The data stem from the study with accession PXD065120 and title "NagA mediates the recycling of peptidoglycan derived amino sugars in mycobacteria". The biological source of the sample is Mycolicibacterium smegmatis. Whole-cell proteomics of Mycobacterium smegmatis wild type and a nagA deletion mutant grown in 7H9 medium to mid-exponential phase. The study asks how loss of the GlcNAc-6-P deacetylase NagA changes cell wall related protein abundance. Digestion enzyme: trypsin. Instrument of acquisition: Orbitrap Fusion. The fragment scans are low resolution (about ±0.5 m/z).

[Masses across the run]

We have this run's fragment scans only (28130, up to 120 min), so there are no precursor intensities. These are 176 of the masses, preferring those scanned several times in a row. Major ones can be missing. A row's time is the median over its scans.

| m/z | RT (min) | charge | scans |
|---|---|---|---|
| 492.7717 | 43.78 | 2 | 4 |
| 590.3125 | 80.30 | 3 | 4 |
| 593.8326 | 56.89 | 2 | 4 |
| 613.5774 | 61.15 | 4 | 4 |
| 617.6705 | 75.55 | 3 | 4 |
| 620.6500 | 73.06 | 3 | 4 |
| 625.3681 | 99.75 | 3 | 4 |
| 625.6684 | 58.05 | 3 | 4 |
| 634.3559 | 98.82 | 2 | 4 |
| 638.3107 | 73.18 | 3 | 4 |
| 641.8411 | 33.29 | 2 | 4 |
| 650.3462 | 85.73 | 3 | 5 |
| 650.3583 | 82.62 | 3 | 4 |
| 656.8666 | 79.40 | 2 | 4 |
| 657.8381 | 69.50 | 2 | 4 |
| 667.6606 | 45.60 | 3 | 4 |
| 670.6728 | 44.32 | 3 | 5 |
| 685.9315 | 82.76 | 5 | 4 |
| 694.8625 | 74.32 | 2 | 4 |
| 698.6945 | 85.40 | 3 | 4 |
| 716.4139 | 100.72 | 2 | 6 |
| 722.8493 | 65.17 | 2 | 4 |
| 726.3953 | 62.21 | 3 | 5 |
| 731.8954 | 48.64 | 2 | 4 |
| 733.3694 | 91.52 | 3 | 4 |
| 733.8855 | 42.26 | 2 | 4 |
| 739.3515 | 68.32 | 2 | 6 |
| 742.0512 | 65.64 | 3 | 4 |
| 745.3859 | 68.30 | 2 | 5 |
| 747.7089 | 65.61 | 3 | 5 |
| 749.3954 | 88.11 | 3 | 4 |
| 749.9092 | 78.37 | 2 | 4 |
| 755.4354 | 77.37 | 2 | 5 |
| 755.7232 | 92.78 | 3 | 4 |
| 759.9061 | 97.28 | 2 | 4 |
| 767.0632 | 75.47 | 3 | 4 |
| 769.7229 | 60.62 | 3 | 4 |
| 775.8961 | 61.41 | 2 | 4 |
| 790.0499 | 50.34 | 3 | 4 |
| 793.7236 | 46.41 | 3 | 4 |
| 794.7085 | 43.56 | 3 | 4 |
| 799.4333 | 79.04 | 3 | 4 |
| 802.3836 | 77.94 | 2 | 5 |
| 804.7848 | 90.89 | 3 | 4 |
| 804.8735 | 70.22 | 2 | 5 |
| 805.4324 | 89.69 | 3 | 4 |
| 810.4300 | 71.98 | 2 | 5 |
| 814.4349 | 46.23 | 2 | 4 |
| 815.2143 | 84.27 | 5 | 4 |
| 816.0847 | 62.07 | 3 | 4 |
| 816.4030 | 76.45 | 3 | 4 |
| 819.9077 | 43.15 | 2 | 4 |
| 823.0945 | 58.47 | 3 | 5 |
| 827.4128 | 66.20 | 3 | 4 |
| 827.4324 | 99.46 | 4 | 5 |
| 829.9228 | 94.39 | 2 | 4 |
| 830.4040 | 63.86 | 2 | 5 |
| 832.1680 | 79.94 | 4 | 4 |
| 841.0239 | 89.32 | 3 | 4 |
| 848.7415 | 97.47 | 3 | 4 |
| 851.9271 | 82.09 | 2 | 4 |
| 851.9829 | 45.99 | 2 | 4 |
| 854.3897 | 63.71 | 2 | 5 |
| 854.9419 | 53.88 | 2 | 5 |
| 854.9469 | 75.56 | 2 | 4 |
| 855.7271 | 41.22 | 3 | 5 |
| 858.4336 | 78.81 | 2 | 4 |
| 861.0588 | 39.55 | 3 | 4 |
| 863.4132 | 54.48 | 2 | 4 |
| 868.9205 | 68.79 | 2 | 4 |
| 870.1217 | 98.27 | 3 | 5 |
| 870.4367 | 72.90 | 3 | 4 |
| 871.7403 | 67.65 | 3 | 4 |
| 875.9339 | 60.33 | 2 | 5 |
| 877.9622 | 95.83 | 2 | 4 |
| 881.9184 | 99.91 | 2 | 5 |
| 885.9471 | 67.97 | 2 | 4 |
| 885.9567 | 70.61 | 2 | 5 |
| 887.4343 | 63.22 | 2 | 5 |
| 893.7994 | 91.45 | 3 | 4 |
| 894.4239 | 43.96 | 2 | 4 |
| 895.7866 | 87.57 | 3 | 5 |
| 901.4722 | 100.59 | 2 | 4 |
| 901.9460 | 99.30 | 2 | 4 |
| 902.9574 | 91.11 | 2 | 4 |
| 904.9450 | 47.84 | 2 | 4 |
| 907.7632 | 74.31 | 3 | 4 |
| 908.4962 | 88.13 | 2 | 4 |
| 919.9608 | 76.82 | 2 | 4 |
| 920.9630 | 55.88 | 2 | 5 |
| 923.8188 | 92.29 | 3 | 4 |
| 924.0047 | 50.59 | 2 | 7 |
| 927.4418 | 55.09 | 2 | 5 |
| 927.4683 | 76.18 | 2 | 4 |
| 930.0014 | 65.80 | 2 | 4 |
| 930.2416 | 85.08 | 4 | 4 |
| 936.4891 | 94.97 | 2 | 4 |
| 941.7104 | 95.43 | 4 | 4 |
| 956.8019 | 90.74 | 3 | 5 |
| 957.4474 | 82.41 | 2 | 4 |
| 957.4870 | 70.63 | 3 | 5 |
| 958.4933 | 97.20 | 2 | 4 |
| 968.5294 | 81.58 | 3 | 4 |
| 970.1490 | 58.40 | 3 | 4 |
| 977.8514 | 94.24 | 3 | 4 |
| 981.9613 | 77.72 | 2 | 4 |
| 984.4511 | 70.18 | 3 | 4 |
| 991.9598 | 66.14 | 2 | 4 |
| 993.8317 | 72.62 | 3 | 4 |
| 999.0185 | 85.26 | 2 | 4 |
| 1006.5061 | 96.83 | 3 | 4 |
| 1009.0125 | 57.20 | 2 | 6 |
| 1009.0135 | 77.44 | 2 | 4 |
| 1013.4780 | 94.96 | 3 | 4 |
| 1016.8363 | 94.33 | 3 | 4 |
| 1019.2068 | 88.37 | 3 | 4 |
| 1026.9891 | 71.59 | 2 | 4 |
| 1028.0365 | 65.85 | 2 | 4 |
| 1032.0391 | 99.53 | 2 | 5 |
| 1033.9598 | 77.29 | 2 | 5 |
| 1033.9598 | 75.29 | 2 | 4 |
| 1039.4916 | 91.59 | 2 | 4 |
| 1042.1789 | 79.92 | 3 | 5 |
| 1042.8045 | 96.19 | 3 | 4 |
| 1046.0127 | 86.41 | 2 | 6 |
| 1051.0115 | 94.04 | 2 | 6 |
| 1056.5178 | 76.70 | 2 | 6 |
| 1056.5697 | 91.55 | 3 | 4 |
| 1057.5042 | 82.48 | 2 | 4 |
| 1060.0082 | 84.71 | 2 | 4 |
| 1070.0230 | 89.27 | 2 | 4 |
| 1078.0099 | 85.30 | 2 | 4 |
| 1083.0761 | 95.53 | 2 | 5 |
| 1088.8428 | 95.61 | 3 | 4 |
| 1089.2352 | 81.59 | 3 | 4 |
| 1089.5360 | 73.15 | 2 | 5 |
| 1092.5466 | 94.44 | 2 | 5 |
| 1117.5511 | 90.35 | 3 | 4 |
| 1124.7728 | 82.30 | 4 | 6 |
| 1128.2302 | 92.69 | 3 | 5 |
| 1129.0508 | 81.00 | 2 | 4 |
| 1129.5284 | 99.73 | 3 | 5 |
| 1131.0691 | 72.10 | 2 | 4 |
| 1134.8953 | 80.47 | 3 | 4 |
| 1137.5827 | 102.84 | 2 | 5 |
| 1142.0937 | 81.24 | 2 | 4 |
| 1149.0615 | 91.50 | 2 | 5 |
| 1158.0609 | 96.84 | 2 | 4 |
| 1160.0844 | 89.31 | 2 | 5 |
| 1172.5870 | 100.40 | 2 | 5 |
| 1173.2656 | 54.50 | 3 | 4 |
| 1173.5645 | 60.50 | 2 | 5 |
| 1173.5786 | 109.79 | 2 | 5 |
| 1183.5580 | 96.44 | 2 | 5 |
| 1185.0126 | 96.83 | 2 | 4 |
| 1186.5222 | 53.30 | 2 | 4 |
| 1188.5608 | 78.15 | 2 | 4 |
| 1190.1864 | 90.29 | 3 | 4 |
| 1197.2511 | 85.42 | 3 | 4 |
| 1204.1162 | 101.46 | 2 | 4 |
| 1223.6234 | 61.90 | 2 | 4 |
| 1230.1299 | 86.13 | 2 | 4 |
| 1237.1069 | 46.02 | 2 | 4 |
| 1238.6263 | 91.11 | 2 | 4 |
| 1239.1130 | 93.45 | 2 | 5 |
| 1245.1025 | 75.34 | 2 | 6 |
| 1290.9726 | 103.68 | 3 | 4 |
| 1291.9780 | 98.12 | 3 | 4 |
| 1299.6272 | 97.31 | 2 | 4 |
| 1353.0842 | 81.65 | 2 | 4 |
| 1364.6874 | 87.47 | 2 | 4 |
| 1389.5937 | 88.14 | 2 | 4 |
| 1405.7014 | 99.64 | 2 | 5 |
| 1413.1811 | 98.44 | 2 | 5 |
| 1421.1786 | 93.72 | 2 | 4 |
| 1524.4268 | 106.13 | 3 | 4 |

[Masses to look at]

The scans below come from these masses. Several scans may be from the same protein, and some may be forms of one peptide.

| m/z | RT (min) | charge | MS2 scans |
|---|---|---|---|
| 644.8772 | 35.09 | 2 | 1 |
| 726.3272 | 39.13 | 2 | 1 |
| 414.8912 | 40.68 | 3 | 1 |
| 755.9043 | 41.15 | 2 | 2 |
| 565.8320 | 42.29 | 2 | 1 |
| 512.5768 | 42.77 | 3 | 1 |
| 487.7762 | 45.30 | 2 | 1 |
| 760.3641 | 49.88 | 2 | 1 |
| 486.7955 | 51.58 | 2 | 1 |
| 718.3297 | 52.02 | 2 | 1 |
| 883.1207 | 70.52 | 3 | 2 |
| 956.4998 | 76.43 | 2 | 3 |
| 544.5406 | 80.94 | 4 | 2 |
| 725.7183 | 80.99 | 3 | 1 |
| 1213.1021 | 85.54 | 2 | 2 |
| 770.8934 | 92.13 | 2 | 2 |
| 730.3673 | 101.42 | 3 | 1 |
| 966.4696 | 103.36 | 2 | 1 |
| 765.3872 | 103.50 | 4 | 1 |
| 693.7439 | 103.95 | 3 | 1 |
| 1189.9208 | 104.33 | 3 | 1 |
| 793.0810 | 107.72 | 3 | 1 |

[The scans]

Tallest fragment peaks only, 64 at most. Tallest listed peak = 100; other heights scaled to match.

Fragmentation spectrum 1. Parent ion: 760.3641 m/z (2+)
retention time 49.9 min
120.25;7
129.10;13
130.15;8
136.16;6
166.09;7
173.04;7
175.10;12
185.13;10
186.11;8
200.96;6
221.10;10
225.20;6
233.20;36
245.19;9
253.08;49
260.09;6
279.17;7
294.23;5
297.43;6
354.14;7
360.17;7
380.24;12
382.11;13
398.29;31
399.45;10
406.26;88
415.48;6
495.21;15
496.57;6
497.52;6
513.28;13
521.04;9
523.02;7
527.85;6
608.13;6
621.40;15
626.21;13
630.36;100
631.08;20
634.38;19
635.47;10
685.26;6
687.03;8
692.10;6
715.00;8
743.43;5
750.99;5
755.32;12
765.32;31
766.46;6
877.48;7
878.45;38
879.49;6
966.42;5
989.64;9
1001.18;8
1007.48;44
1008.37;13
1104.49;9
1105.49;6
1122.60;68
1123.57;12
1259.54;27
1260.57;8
Proposed peptide: FIHDELMLDGSSR
P(correct): 0.99
From: Glutamate decarboxylase (gadB, I7G5Y1)
Fragment assignments: 175.10 = y1 | 233.20 = a2 | 245.19 = y2-NH3 | 380.24 = b3-H2O | 398.29 = b3 | 399.45 = b3 isotope | 406.26 = y4 | 495.21 = b4-H2O | 513.28 = b4 | 621.40 = y11-H2O++ | 630.36 = y11++ | 634.38 = y6 | 635.47 = y6 isotope | 687.03 = y12++ | 755.32 = b6 | 765.32 = y7 | 766.46 = y7 isotope | 878.45 = y8 | 879.49 = y8 isotope | 1007.48 = y9 | 1008.37 = y9 isotope | 1104.49 = y10-H2O | 1122.60 = y10 | 1123.57 = y10 isotope | 1259.54 = y11 | 1260.57 = y11 isotope

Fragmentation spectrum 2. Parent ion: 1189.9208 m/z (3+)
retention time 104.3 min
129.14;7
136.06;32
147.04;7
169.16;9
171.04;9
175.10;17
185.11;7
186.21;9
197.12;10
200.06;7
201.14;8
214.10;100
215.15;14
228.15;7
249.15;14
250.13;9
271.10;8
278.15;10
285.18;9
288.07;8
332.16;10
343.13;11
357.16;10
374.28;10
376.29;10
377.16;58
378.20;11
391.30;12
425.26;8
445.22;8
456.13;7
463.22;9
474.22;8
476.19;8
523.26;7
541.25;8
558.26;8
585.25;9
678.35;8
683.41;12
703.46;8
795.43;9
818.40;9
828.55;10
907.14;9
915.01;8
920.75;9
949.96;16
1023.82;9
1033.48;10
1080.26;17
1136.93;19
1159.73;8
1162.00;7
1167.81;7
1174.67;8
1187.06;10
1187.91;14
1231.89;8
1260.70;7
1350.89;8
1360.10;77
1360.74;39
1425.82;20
Proposed peptide: VNYLGGDMPTFTLNFSRPGNQVVGQYYNFLR
P(correct): 0.90
From: Glutamate decarboxylase (gadB, I7G5Y1)
Fragment assignments: 136.06 = immonium Y | 175.10 = y1 | 186.21 = a2 | 197.12 = b2-NH3 | 214.10 = b2 | 271.10 = y2-NH3 | 288.07 = y2 | 377.16 = b3 | 378.20 = b3 isotope | 474.22 = b9++ | 907.14 = y23+++ | 949.96 = y16++ | 1080.26 = y18++ | 1136.93 = y19++ | 1159.73 = y9 | 1187.06 = y20++ | 1260.70 = y21++ | 1350.89 = y23-H2O++ | 1360.10 = y23++

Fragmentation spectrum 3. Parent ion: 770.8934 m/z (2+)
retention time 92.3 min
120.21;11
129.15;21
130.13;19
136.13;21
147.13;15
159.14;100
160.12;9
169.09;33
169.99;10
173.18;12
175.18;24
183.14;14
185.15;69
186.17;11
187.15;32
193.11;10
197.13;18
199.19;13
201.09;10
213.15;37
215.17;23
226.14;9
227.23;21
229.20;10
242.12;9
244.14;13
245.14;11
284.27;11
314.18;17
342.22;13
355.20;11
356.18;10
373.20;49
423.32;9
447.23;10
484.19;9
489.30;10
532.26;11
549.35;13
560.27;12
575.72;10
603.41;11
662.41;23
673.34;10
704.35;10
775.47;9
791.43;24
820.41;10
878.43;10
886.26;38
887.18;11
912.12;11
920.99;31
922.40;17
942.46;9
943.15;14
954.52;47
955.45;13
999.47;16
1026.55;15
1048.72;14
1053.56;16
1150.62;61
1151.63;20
Proposed peptide: FGWPVYEISTVSR
P(correct): 0.99
From: GTPase Obg (obg, A0R149)
Fragment assignments: 136.13 = immonium Y | 159.14 = immonium W | 175.18 = y1 | 187.15 = b2-H2O | 244.14 = y2-H2O | 373.20 = b3-H2O | 532.26 = y5-NH3 | 549.35 = y5 | 662.41 = y6 | 791.43 = y7 | 954.52 = y8 | 955.45 = y8 isotope | 1053.56 = y9 | 1150.62 = y10 | 1151.63 = y10 isotope

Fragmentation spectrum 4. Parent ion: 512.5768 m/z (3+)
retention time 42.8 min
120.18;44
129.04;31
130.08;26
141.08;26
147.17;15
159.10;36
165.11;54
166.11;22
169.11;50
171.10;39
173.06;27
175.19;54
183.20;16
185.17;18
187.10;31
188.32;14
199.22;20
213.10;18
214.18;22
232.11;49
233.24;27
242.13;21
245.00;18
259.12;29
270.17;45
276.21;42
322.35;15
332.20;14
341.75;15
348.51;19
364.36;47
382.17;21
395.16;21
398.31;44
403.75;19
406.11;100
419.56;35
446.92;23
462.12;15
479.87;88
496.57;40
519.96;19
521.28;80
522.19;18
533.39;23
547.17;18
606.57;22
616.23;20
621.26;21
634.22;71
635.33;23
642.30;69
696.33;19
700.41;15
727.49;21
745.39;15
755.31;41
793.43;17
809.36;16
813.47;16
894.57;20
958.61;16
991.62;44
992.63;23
Relative to scan 1, the neutral mass is about 15.99 Da heavier. Shared peaks include scan 1's b3, b6, y1, y4 and y6. Shifted by that mass: scan 1's y8 to 894.57.
Proposed peptide: FIHDELM[Oxidation]LDGSSR
P(correct): 0.99
From: Glutamate decarboxylase (gadB, I7G5Y1)
Fragment assignments: 120.18 = immonium F | 175.19 = y1 | 332.20 = y3-NH3 | 398.31 = b3 | 406.11 = y4 | 521.28 = y5 | 522.19 = y5 isotope | 634.22 = y6 | 635.33 = y6 isotope | 642.30 = b5 | 755.31 = b6 | 894.57 = y8

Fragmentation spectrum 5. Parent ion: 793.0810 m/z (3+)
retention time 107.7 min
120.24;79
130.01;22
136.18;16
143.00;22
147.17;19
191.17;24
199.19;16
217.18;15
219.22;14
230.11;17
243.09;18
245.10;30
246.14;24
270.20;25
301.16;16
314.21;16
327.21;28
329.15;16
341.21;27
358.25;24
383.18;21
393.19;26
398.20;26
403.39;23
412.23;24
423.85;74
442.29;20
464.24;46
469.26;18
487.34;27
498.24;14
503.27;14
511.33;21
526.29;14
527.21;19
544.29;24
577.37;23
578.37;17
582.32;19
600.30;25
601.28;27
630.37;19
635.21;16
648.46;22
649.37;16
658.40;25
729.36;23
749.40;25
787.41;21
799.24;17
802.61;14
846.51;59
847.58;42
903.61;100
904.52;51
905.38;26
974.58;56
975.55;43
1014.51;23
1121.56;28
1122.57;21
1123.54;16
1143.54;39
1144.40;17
Proposed peptide: AASEAGIEGLDELFAGPTAIAFVK
P(correct): 0.99
From: Large ribosomal subunit protein uL10 (rplJ, A0QS62)
Fragment assignments: 120.24 = immonium F | 130.01 = y1-NH3 | 143.00 = b2 | 147.17 = y1 | 230.11 = b3 | 341.21 = b4-H2O | 393.19 = y3 | 412.23 = b5-H2O | 423.85 = y8++ | 464.24 = y4 | 469.26 = b6-H2O | 487.34 = b6 | 577.37 = y5 | 582.32 = b7-H2O | 600.30 = b7 | 630.37 = y6-H2O | 648.46 = y6 | 729.36 = b8 | 749.40 = y7 | 846.51 = y8 | 903.61 = y9 | 904.52 = y9 isotope | 974.58 = y10 | 975.55 = y10 isotope | 1014.51 = b11 | 1121.56 = y11 | 1122.57 = y11 isotope | 1143.54 = b12 | 1144.40 = b12 isotope

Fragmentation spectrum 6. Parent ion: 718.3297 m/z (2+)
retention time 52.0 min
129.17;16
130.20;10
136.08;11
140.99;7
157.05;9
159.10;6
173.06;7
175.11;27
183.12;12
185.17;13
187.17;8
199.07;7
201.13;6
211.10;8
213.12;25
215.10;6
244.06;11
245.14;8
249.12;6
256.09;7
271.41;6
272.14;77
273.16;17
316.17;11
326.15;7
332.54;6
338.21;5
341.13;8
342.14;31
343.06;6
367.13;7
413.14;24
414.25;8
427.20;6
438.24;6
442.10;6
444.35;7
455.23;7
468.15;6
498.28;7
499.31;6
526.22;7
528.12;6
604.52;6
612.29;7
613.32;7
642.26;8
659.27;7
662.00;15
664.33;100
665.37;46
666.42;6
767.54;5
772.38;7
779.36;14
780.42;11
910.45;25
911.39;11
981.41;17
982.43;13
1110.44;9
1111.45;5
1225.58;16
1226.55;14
Proposed peptide: LPDEAMDPSAAYR
P(correct): 0.99
From: Glutamate decarboxylase (gadB, I7G5Y1)
Fragment assignments: 136.08 = immonium Y | 157.05 = y1-H2O | 175.11 = y1 | 183.12 = a2 | 211.10 = b2 | 326.15 = b3 | 338.21 = y2 | 427.20 = a4 | 455.23 = b4 | 498.28 = a5 | 526.22 = b5 | 662.00 = y12++ | 664.33 = y6 | 665.37 = y6 isotope | 772.38 = b7 | 779.36 = y7 | 910.45 = y8 | 911.39 = y8 isotope | 981.41 = y9 | 982.43 = y9 isotope | 1110.44 = y10 | 1111.45 = y10 isotope | 1225.58 = y11 | 1226.55 = y11 isotope

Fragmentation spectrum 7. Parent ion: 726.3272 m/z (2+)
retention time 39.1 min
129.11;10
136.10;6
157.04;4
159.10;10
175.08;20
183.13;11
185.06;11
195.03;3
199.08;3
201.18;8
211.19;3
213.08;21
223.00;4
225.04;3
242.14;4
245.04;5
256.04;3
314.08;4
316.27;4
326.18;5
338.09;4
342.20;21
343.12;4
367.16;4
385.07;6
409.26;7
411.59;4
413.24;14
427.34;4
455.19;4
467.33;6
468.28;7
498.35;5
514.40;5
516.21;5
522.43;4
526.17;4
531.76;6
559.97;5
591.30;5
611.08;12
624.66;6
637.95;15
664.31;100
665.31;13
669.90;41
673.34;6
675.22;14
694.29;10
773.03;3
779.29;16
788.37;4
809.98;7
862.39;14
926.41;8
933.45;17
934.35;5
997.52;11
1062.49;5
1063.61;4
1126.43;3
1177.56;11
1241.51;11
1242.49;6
Compared with scan 6, this peptide measures about 15.99 Da heavier. The peaks in common include scan 6's b2, b3, b4, b5, y1, y2, y6 and y7. Moved by the same mass: that scan's b7 to 788.37, y8 to 926.41, y9 to 997.52, y10 to 1126.43, y11 to 1241.51.
Proposed peptide: LPDEAM[Oxidation]DPSAAYR
P(correct): 0.99
From: Glutamate decarboxylase (gadB, I7G5Y1)
Fragment assignments: 136.10 = immonium Y | 157.04 = y1-H2O | 175.08 = y1 | 183.13 = a2 | 211.19 = b2 | 326.18 = b3 | 338.09 = y2 | 409.26 = y3 | 427.34 = a4 | 455.19 = b4 | 498.35 = a5 | 526.17 = b5 | 664.31 = y6 | 665.31 = y6 isotope | 669.90 = y12++ | 673.34 = b6 | 779.29 = y7 | 788.37 = b7 | 926.41 = y8 | 997.52 = y9 | 1126.43 = y10 | 1241.51 = y11 | 1242.49 = y11 isotope

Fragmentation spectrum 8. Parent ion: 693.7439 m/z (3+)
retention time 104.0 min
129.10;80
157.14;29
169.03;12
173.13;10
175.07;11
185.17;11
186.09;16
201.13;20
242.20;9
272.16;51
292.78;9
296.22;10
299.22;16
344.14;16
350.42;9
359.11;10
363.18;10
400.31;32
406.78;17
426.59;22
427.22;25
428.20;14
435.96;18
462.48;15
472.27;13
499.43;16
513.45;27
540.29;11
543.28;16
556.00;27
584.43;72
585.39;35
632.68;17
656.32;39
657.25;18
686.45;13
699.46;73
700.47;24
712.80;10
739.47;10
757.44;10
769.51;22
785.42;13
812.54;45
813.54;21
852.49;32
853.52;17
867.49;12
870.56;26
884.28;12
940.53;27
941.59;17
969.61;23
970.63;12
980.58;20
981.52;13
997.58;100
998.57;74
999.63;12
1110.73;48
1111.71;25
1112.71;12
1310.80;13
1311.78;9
Proposed peptide: ALKDDIITVLGQLDALKPR
P(correct): 0.99
From: Glutamate decarboxylase (gadB, I7G5Y1)
Fragment assignments: 175.07 = y1 | 185.17 = b2 | 272.16 = y2 | 292.78 = y5++ | 296.22 = b3-NH3 | 350.42 = y6++ | 400.31 = y3 | 406.78 = y7++ | 435.96 = b8++ | 499.43 = y9++ | 513.45 = y4 | 543.28 = b5 | 556.00 = y10++ | 584.43 = y5 | 585.39 = y5 isotope | 632.68 = y17+++ | 656.32 = b6 or y12++ | 699.46 = y6 | 700.47 = y6 isotope | 712.80 = y13++ | 739.47 = b14-H2O++ | 769.51 = b7 | 812.54 = y7 | 813.54 = y7 isotope | 852.49 = b8-H2O | 870.56 = b8 | 884.28 = y16++ | 940.53 = y8 | 941.59 = y8 isotope | 969.61 = b9 | 970.63 = b9 isotope | 980.58 = y9-NH3 | 981.52 = y9-NH3 isotope | 997.58 = y9 | 998.57 = y9 isotope | 1110.73 = y10 | 1111.71 = y10 isotope | 1310.80 = y12 | 1311.78 = y12 isotope

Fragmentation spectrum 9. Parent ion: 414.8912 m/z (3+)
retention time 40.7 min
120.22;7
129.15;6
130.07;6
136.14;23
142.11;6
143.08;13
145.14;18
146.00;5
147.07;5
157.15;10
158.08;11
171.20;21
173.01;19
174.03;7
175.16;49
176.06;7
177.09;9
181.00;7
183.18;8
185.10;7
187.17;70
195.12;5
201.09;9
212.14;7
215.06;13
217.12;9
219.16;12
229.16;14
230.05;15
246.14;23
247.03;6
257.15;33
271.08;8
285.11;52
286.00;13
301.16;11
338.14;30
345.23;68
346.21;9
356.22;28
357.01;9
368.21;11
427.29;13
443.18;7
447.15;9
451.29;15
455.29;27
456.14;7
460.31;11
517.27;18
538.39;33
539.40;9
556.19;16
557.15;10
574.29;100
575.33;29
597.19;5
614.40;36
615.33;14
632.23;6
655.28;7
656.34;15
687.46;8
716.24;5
Proposed peptide: HFAVTLGGDVAR
P(correct): 0.99
From: FeS assembly protein SufD (MSMEI_3044, I7FLB0)
Fragment assignments: 120.22 = immonium F | 143.08 = b2++ | 157.15 = y1-H2O | 158.08 = y1-NH3 | 175.16 = y1 | 229.16 = y2-NH3 | 246.14 = y2 | 257.15 = a2 | 285.11 = b2 | 338.14 = b3-H2O | 345.23 = y3 | 356.22 = b3 | 427.29 = a4 | 443.18 = y4-NH3 | 455.29 = b4 | 456.14 = b4 isotope | 460.31 = y4 | 517.27 = y5 | 574.29 = y6 | 575.33 = y6 isotope | 687.46 = y7

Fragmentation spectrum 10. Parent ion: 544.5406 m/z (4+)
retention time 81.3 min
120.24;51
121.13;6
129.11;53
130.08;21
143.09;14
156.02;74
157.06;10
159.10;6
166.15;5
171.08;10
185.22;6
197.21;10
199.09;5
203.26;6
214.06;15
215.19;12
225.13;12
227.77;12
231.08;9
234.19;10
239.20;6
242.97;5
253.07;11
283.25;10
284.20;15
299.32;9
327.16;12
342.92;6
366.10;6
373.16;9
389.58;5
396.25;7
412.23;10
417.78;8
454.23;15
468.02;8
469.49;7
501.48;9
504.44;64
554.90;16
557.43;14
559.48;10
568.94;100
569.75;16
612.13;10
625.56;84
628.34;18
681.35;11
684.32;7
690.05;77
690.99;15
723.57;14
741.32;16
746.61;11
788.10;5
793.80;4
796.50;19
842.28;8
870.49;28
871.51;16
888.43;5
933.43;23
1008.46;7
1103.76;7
Proposed peptide: DRLTAAIEHELELTEGIKH
P(correct): 0.99
From: FeS assembly protein SufD (MSMEI_3044, I7FLB0)
Fragment assignments: 156.02 = y1 | 199.09 = y3++ | 227.77 = y4++ | 284.20 = y2 | 342.92 = y6++ | 454.23 = y4 | 504.44 = b9++ | 557.43 = b5 | 568.94 = b10++ | 625.56 = b11++ | 628.34 = b6 | 684.32 = y6 | 690.05 = b12++ | 741.32 = b7 | 746.61 = b13++ | 788.10 = b14-H2O++ | 870.49 = b8 | 871.51 = b8 isotope

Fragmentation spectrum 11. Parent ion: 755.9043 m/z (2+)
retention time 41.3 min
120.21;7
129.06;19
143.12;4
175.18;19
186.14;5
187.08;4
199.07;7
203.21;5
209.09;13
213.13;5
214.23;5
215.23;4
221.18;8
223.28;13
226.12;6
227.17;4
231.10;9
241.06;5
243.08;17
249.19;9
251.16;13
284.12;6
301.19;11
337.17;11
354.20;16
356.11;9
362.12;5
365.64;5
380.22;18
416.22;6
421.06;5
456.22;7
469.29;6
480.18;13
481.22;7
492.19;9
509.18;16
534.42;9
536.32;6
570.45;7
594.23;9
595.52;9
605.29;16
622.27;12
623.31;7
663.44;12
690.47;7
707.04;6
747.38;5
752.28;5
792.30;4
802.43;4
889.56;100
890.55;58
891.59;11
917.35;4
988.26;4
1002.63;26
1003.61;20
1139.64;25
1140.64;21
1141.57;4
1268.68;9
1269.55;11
Proposed peptide: NKEHLPEELVFR
P(correct): 0.99
From: Glutamate decarboxylase (gadB, I7G5Y1)
Fragment assignments: 120.21 = immonium F | 175.18 = y1 | 226.12 = b2-NH3 | 243.08 = b2 | 354.20 = b3-H2O | 492.19 = b4-NH3 | 509.18 = b4 | 534.42 = y4 | 570.45 = y9++ | 595.52 = b10++ | 605.29 = b5-NH3 | 622.27 = b5 | 663.44 = y5 | 792.30 = y6 | 889.56 = y7 | 890.55 = y7 isotope | 1002.63 = y8 | 1003.61 = y8 isotope | 1139.64 = y9 | 1140.64 = y9 isotope | 1268.68 = y10

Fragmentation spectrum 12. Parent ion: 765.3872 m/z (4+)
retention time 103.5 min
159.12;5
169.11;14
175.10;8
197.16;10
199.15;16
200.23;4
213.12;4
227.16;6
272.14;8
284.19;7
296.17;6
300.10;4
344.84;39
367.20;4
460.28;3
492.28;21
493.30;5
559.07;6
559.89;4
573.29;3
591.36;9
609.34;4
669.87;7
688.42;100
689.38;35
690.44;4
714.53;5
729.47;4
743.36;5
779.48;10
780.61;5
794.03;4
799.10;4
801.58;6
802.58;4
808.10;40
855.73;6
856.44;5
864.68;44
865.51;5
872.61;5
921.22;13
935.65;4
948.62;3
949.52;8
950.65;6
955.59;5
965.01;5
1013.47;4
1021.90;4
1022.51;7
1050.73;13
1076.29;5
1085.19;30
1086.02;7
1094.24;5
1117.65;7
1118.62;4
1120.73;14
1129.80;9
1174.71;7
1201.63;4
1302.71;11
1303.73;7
Proposed peptide: WLGDELRDSEHFELISDGSAIPVVAFR
P(correct): 0.99
From: Glutamate decarboxylase (gadB, I7G5Y1)
Fragment assignments: 175.10 = y1 | 197.16 = y3++ | 272.14 = a2 | 296.17 = y5++ | 300.10 = b2 | 344.84 = y6++ | 492.28 = y4 | 591.36 = y5 | 669.87 = b11++ | 688.42 = y6 | 689.38 = y6 isotope | 743.36 = b12++ | 801.58 = y7 | 808.10 = b13++ | 864.68 = b14++ | 872.61 = y8 | 1021.90 = b17++ | 1050.73 = b18++ | 1085.19 = b19-H2O++ | 1094.24 = b19++ | 1120.73 = b20-H2O++ | 1129.80 = b20++

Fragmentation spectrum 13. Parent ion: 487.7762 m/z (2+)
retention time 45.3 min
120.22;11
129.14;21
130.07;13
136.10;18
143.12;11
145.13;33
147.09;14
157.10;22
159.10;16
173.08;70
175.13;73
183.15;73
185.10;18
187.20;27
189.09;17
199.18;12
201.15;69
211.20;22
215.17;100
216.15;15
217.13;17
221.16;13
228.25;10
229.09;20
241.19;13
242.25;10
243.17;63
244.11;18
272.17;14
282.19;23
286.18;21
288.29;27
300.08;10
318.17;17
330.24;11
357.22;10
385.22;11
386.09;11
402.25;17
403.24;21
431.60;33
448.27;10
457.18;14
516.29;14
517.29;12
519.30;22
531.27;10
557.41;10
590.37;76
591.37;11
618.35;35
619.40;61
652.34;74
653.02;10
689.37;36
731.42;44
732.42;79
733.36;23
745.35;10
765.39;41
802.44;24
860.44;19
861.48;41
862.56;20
Proposed peptide: TALVAALC[Carbamidomethyl]R
P(correct): 0.99
From: Urease accessory protein UreG (ureG, I7GA30)
Fragment assignments: 145.13 = a2 | 157.10 = y1-H2O | 173.08 = b2 | 175.13 = y1 | 286.18 = b3 | 318.17 = y2-NH3 | 385.22 = b4 | 448.27 = y3 | 519.30 = y4 | 590.37 = y5 | 591.37 = y5 isotope | 689.37 = y6 | 802.44 = y7

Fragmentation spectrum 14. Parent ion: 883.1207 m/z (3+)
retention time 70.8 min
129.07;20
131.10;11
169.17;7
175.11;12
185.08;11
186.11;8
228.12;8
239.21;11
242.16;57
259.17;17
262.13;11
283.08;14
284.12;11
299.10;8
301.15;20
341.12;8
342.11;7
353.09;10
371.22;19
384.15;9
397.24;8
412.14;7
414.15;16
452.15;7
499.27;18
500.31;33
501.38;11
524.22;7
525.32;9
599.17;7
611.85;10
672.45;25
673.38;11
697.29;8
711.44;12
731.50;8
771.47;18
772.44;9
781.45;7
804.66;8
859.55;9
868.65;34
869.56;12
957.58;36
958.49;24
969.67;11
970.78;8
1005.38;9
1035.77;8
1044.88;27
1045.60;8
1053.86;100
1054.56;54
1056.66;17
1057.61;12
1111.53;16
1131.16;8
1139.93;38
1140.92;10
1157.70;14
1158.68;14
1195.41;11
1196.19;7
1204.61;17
Proposed peptide: GALQGDPASDKPDTHTVWVGDVLIR
P(correct): 0.99
From: FeS assembly protein SufD (MSMEI_3044, I7FLB0)
Fragment assignments: 129.07 = b2 | 175.11 = y1 | 242.16 = b3 | 500.31 = y4 | 501.38 = y4 isotope | 524.22 = b6-H2O | 672.45 = y6 | 673.38 = y6 isotope | 771.47 = y7 | 772.44 = y7 isotope | 804.66 = y14++ | 859.55 = y15-H2O++ | 868.65 = y15++ | 957.58 = y8 | 958.49 = y8 isotope | 969.67 = y17++ | 1005.38 = y18++ | 1053.86 = y19++ | 1056.66 = y9 | 1057.61 = y9 isotope | 1111.53 = y20++ | 1139.93 = y21++ | 1157.70 = y10

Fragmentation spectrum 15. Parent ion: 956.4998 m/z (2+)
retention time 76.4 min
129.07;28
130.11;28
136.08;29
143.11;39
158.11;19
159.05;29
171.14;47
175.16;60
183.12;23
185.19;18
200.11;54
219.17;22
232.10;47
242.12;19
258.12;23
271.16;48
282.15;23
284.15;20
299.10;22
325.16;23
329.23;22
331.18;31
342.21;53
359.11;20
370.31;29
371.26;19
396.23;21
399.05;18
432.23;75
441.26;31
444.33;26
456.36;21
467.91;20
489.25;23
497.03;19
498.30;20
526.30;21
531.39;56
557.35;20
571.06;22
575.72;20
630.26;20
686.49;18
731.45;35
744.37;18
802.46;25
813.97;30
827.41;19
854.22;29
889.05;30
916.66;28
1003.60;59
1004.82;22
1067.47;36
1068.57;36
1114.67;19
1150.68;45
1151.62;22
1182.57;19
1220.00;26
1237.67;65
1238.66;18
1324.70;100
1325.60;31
Proposed peptide: VAAQAFSSFSNATVVTVGR
P(correct): 0.99
From: FeS assembly protein SufD (MSMEI_3044, I7FLB0)
Fragment assignments: 143.11 = a2 | 158.11 = y1-NH3 | 171.14 = b2 | 175.16 = y1 | 232.10 = y2 | 242.12 = b3 | 331.18 = y3 | 342.21 = a4 | 370.31 = b4 | 432.23 = y4 | 441.26 = b5 | 531.39 = y5 | 731.45 = y7 | 744.37 = b8-H2O | 802.46 = y8 | 916.66 = y9 | 1003.60 = y10 | 1150.68 = y11 | 1151.62 = y11 isotope | 1237.67 = y12 | 1238.66 = y12 isotope | 1324.70 = y13 | 1325.60 = y13 isotope

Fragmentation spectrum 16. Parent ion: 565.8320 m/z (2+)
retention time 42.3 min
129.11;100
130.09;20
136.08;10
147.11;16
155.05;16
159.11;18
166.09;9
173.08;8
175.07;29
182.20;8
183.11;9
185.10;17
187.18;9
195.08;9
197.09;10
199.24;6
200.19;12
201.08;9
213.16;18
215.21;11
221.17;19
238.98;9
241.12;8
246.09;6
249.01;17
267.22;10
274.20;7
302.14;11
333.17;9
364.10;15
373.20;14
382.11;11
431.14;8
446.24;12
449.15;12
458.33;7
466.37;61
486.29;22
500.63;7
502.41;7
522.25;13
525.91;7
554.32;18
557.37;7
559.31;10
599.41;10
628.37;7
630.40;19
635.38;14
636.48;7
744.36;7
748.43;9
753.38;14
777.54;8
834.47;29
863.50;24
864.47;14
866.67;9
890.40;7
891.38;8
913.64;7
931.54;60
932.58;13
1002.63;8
Proposed peptide: KAPGFALLGEK
P(correct): 0.99
From: GTPase Obg (obg, A0R149)
Fragment assignments: 129.11 = y1-H2O | 147.11 = y1 | 182.20 = b2-H2O | 183.11 = b2-NH3 | 200.19 = b2 | 333.17 = y3 | 446.24 = y4 | 466.37 = y9++ | 554.32 = b6-H2O | 559.31 = y5 | 630.40 = y6 | 777.54 = y7 | 834.47 = y8 | 913.64 = y9-H2O | 931.54 = y9 | 932.58 = y9 isotope | 1002.63 = y10

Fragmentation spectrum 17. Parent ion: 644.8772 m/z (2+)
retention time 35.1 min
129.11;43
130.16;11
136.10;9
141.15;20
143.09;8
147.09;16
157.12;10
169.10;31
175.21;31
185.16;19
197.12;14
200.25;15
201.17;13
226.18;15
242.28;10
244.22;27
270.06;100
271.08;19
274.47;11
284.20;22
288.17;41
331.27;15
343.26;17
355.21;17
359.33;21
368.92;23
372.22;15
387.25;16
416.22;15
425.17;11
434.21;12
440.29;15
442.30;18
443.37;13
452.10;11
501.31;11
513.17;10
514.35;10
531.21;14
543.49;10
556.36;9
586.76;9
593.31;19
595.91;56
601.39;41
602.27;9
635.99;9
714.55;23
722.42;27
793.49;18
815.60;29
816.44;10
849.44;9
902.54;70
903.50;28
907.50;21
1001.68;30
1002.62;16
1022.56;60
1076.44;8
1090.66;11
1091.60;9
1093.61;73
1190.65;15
Proposed peptide: SSLVSTISAAKPK
P(correct): 0.99
From: GTPase Obg (obg, A0R149)
Fragment assignments: 129.11 = y1-H2O | 147.09 = a2 or y1 | 157.12 = b2-H2O | 175.21 = b2 | 226.18 = y2-H2O | 244.22 = y2 | 288.17 = b3 | 359.33 = a4 | 372.22 = y3 | 387.25 = b4 | 443.37 = y4 | 452.10 = y9++ | 514.35 = y5 | 601.39 = y6 | 602.27 = y6 isotope | 635.99 = parent-H2O++ | 714.55 = y7 | 815.60 = y8 | 816.44 = y8 isotope | 902.54 = y9 | 903.50 = y9 isotope | 1001.68 = y10 | 1002.62 = y10 isotope

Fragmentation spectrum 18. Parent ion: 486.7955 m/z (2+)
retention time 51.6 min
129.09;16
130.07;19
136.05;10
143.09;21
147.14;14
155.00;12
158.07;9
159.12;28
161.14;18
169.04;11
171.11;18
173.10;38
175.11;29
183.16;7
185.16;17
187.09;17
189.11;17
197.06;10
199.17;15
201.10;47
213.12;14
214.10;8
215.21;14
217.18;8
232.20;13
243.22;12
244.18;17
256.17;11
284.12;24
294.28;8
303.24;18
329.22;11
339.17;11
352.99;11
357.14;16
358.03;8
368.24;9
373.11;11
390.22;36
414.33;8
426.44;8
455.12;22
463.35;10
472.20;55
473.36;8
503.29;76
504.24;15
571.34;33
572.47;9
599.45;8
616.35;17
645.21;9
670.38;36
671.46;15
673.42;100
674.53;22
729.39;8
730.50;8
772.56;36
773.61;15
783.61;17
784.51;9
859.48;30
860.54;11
Proposed peptide: LSVGIISAGR
P(correct): 0.99
From: Conserved alanine and leucine rich protein (MSMEI_5939, I7GA12)
Fragment assignments: 158.07 = y1-NH3 | 173.10 = a2 | 175.11 = y1 | 183.16 = b2-H2O | 201.10 = b2 | 232.20 = y2 | 303.24 = y3 | 329.22 = a4 | 339.17 = b4-H2O | 357.14 = b4 | 390.22 = y4 | 503.29 = y5 | 504.24 = y5 isotope | 599.45 = y6-NH3 | 616.35 = y6 | 670.38 = b7 | 671.46 = b7 isotope | 673.42 = y7 | 674.53 = y7 isotope | 772.56 = y8 | 773.61 = y8 isotope | 859.48 = y9 | 860.54 = y9 isotope

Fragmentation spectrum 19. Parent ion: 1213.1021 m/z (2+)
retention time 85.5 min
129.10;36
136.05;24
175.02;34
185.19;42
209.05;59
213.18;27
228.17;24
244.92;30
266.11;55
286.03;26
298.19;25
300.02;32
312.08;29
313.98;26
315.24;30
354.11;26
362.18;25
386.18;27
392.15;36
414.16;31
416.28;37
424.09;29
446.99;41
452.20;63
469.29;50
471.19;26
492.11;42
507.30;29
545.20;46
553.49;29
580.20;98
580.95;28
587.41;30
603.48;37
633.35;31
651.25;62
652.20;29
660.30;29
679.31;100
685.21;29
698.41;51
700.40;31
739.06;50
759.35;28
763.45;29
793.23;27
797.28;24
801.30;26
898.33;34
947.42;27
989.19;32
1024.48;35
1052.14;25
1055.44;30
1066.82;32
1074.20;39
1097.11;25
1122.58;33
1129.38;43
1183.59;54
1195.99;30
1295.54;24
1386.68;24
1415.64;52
Proposed peptide: AHGWQVPAYTMPEGAEDVVVLR
P(correct): 0.90
From: Glutamate decarboxylase (gadB, I7G5Y1)
Fragment assignments: 136.05 = immonium Y | 175.02 = y1 | 209.05 = b2 | 266.11 = b3 | 424.09 = a4 | 452.20 = b4 | 580.20 = b5 | 651.25 = a6 | 679.31 = b6 | 700.40 = y6 | 759.35 = b7-NH3 | 763.45 = b14++ | 1183.59 = y11 | 1415.64 = y13

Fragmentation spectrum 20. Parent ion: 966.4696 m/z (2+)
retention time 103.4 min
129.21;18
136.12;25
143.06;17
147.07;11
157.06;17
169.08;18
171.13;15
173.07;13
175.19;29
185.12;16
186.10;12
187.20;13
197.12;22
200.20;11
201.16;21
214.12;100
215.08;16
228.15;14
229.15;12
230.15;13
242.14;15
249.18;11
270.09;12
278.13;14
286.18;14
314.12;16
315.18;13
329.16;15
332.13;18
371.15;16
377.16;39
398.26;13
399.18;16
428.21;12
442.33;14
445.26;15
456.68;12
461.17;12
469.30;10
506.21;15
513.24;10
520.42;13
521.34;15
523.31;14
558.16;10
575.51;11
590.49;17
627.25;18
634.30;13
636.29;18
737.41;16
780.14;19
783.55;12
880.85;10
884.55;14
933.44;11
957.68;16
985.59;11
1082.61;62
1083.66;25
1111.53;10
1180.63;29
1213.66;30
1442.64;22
Relative to scan 2, this peptide measures about 1635.82 Da lighter. Recurring here: scan 2's b2, b3 and y1.
Proposed peptide: VNYLGGDMPTFTLNFSR
P(correct): 0.99
From: Glutamate decarboxylase (gadB, I7G5Y1)
Fragment assignments: 136.12 = immonium Y | 157.06 = y1-H2O | 175.19 = y1 | 197.12 = b2-NH3 | 214.12 = b2 | 377.16 = b3 | 506.21 = y4-NH3 | 523.31 = y4 | 636.29 = y5 | 737.41 = y6 | 884.55 = y7 | 957.68 = parent-H2O++ | 985.59 = y8 | 1082.61 = y9 | 1083.66 = y9 isotope | 1213.66 = y10 | 1442.64 = y13

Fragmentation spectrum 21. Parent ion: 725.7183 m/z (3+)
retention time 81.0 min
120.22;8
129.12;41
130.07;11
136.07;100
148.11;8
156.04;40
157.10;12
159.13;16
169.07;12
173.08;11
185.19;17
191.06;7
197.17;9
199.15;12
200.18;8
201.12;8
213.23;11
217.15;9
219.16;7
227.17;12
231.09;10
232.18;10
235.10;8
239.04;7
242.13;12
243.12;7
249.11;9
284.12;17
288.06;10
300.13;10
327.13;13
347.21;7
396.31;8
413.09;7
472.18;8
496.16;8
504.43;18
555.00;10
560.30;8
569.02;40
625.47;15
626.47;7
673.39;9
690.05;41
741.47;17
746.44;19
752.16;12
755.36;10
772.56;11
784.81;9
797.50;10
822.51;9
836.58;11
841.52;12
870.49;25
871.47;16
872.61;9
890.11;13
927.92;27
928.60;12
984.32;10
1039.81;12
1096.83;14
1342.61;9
Same neutral mass as scan 10, at another charge and at about the same time. Recurring here: scan 10's b9++, b10++, b11++, b12++, b13++, y1, y2 and y3++.
Proposed peptide: DRLTAAIEHELELTEGIKH
P(correct): 0.99
From: FeS assembly protein SufD (MSMEI_3044, I7FLB0)
Fragment assignments: 156.04 = y1 | 199.15 = y3++ | 284.12 = y2 | 347.21 = y9+++ | 504.43 = b9++ | 569.02 = b10++ | 625.47 = b11++ | 690.05 = b12++ | 741.47 = b7 | 746.44 = b13++ | 797.50 = y7 | 836.58 = y15-H2O++ | 870.49 = b8 | 871.47 = b8 isotope | 890.11 = b16++

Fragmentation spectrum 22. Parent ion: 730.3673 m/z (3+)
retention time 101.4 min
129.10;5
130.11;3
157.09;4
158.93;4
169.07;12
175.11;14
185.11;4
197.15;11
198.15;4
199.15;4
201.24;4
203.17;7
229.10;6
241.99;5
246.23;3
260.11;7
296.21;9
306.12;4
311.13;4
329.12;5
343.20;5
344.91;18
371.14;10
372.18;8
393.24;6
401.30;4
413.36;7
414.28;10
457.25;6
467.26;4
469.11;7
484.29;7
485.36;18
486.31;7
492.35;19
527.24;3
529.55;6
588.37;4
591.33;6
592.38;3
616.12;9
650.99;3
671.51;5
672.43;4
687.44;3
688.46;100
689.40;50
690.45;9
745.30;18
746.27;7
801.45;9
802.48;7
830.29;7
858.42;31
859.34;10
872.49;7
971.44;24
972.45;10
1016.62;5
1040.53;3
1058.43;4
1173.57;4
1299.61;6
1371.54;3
Compared with scan 12, the neutral mass is about 869.44 Da lighter. The peaks in common include that scan's y3++, y4, y5, y5++, y6, y6++, y7 and y8.
Proposed peptide: DSEHFELISDGSAIPVVAFR
P(correct): 0.98
From: Glutamate decarboxylase (gadB, I7G5Y1)
Fragment assignments: 157.09 = y1-H2O | 175.11 = y1 | 185.11 = b2-H2O | 197.15 = y3++ | 203.17 = b2 | 296.21 = y5++ | 344.91 = y6++ | 393.24 = y3 | 401.30 = y7++ | 469.11 = b4 | 492.35 = y4 | 591.33 = y5 | 592.38 = y5 isotope | 616.12 = b5 or b11++ | 688.46 = y6 | 689.40 = y6 isotope | 745.30 = b6 | 746.27 = b6 isotope | 801.45 = y7 | 858.42 = b7 | 859.34 = b7 isotope | 872.49 = y8 | 971.44 = b8 | 972.45 = b8 isotope | 1016.62 = y10 | 1040.53 = b9-H2O | 1058.43 = b9 | 1173.57 = b10 | 1299.61 = b12-H2O

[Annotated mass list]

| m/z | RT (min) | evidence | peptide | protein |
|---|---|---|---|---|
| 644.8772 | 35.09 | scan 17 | SSLVSTISAAKPK | obg |
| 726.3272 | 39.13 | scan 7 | LPDEAM[Oxidation]DPSAAYR | gadB |
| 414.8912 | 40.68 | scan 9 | HFAVTLGGDVAR | FeS assembly protein SufD (I7FLB0) |
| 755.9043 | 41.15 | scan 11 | NKEHLPEELVFR | gadB |
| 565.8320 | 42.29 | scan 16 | KAPGFALLGEK | obg |
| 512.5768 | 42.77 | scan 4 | FIHDELM[Oxidation]LDGSSR | gadB |
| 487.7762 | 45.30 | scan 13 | TALVAALC[Carbamidomethyl]R | ureG |
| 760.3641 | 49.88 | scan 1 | FIHDELMLDGSSR | gadB |
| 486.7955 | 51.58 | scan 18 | LSVGIISAGR | Conserved alanine and leucine rich protein (I7GA12) |
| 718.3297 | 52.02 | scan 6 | LPDEAMDPSAAYR | gadB |
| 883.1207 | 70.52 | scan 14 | GALQGDPASDKPDTHTVWVGDVLIR | FeS assembly protein SufD (I7FLB0) |
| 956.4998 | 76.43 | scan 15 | VAAQAFSSFSNATVVTVGR | FeS assembly protein SufD (I7FLB0) |
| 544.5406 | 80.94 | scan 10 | DRLTAAIEHELELTEGIKH | FeS assembly protein SufD (I7FLB0) |
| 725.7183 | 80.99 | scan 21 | DRLTAAIEHELELTEGIKH | FeS assembly protein SufD (I7FLB0) |
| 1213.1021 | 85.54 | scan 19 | AHGWQVPAYTMPEGAEDVVVLR | gadB |
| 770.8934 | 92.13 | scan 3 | FGWPVYEISTVSR | obg |
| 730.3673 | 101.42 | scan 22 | DSEHFELISDGSAIPVVAFR | gadB |
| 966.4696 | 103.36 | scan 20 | VNYLGGDMPTFTLNFSR | gadB |
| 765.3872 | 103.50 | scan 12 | WLGDELRDSEHFELISDGSAIPVVAFR | gadB |
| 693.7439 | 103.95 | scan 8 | ALKDDIITVLGQLDALKPR | gadB |
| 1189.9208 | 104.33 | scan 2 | VNYLGGDMPTFTLNFSRPGNQVVGQYYNFLR | gadB |
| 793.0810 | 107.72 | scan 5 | AASEAGIEGLDELFAGPTAIAFVK | rplJ |

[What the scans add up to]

- Scans 1, 2, 4, 6, 7, 8, 11, 12, 19, 20 and 22: 9 peptides of Glutamate decarboxylase (gadB, I7G5Y1). These scans cover residues 37-62, 298-340, 359-385, 403-424 and 438-456 of its 467 residues.
- Scans 3, 16 and 17: 3 peptides of GTPase Obg (obg, A0R149). These scans cover residues 136-146, 173-185 and 314-326 of its 485 residues.
- Scans 9, 10, 14, 15 and 21: 4 peptides of FeS assembly protein SufD (MSMEI_3044, I7FLB0). These scans cover residues 103-121, 212-223, 272-296 and 385-403 of its 403 residues.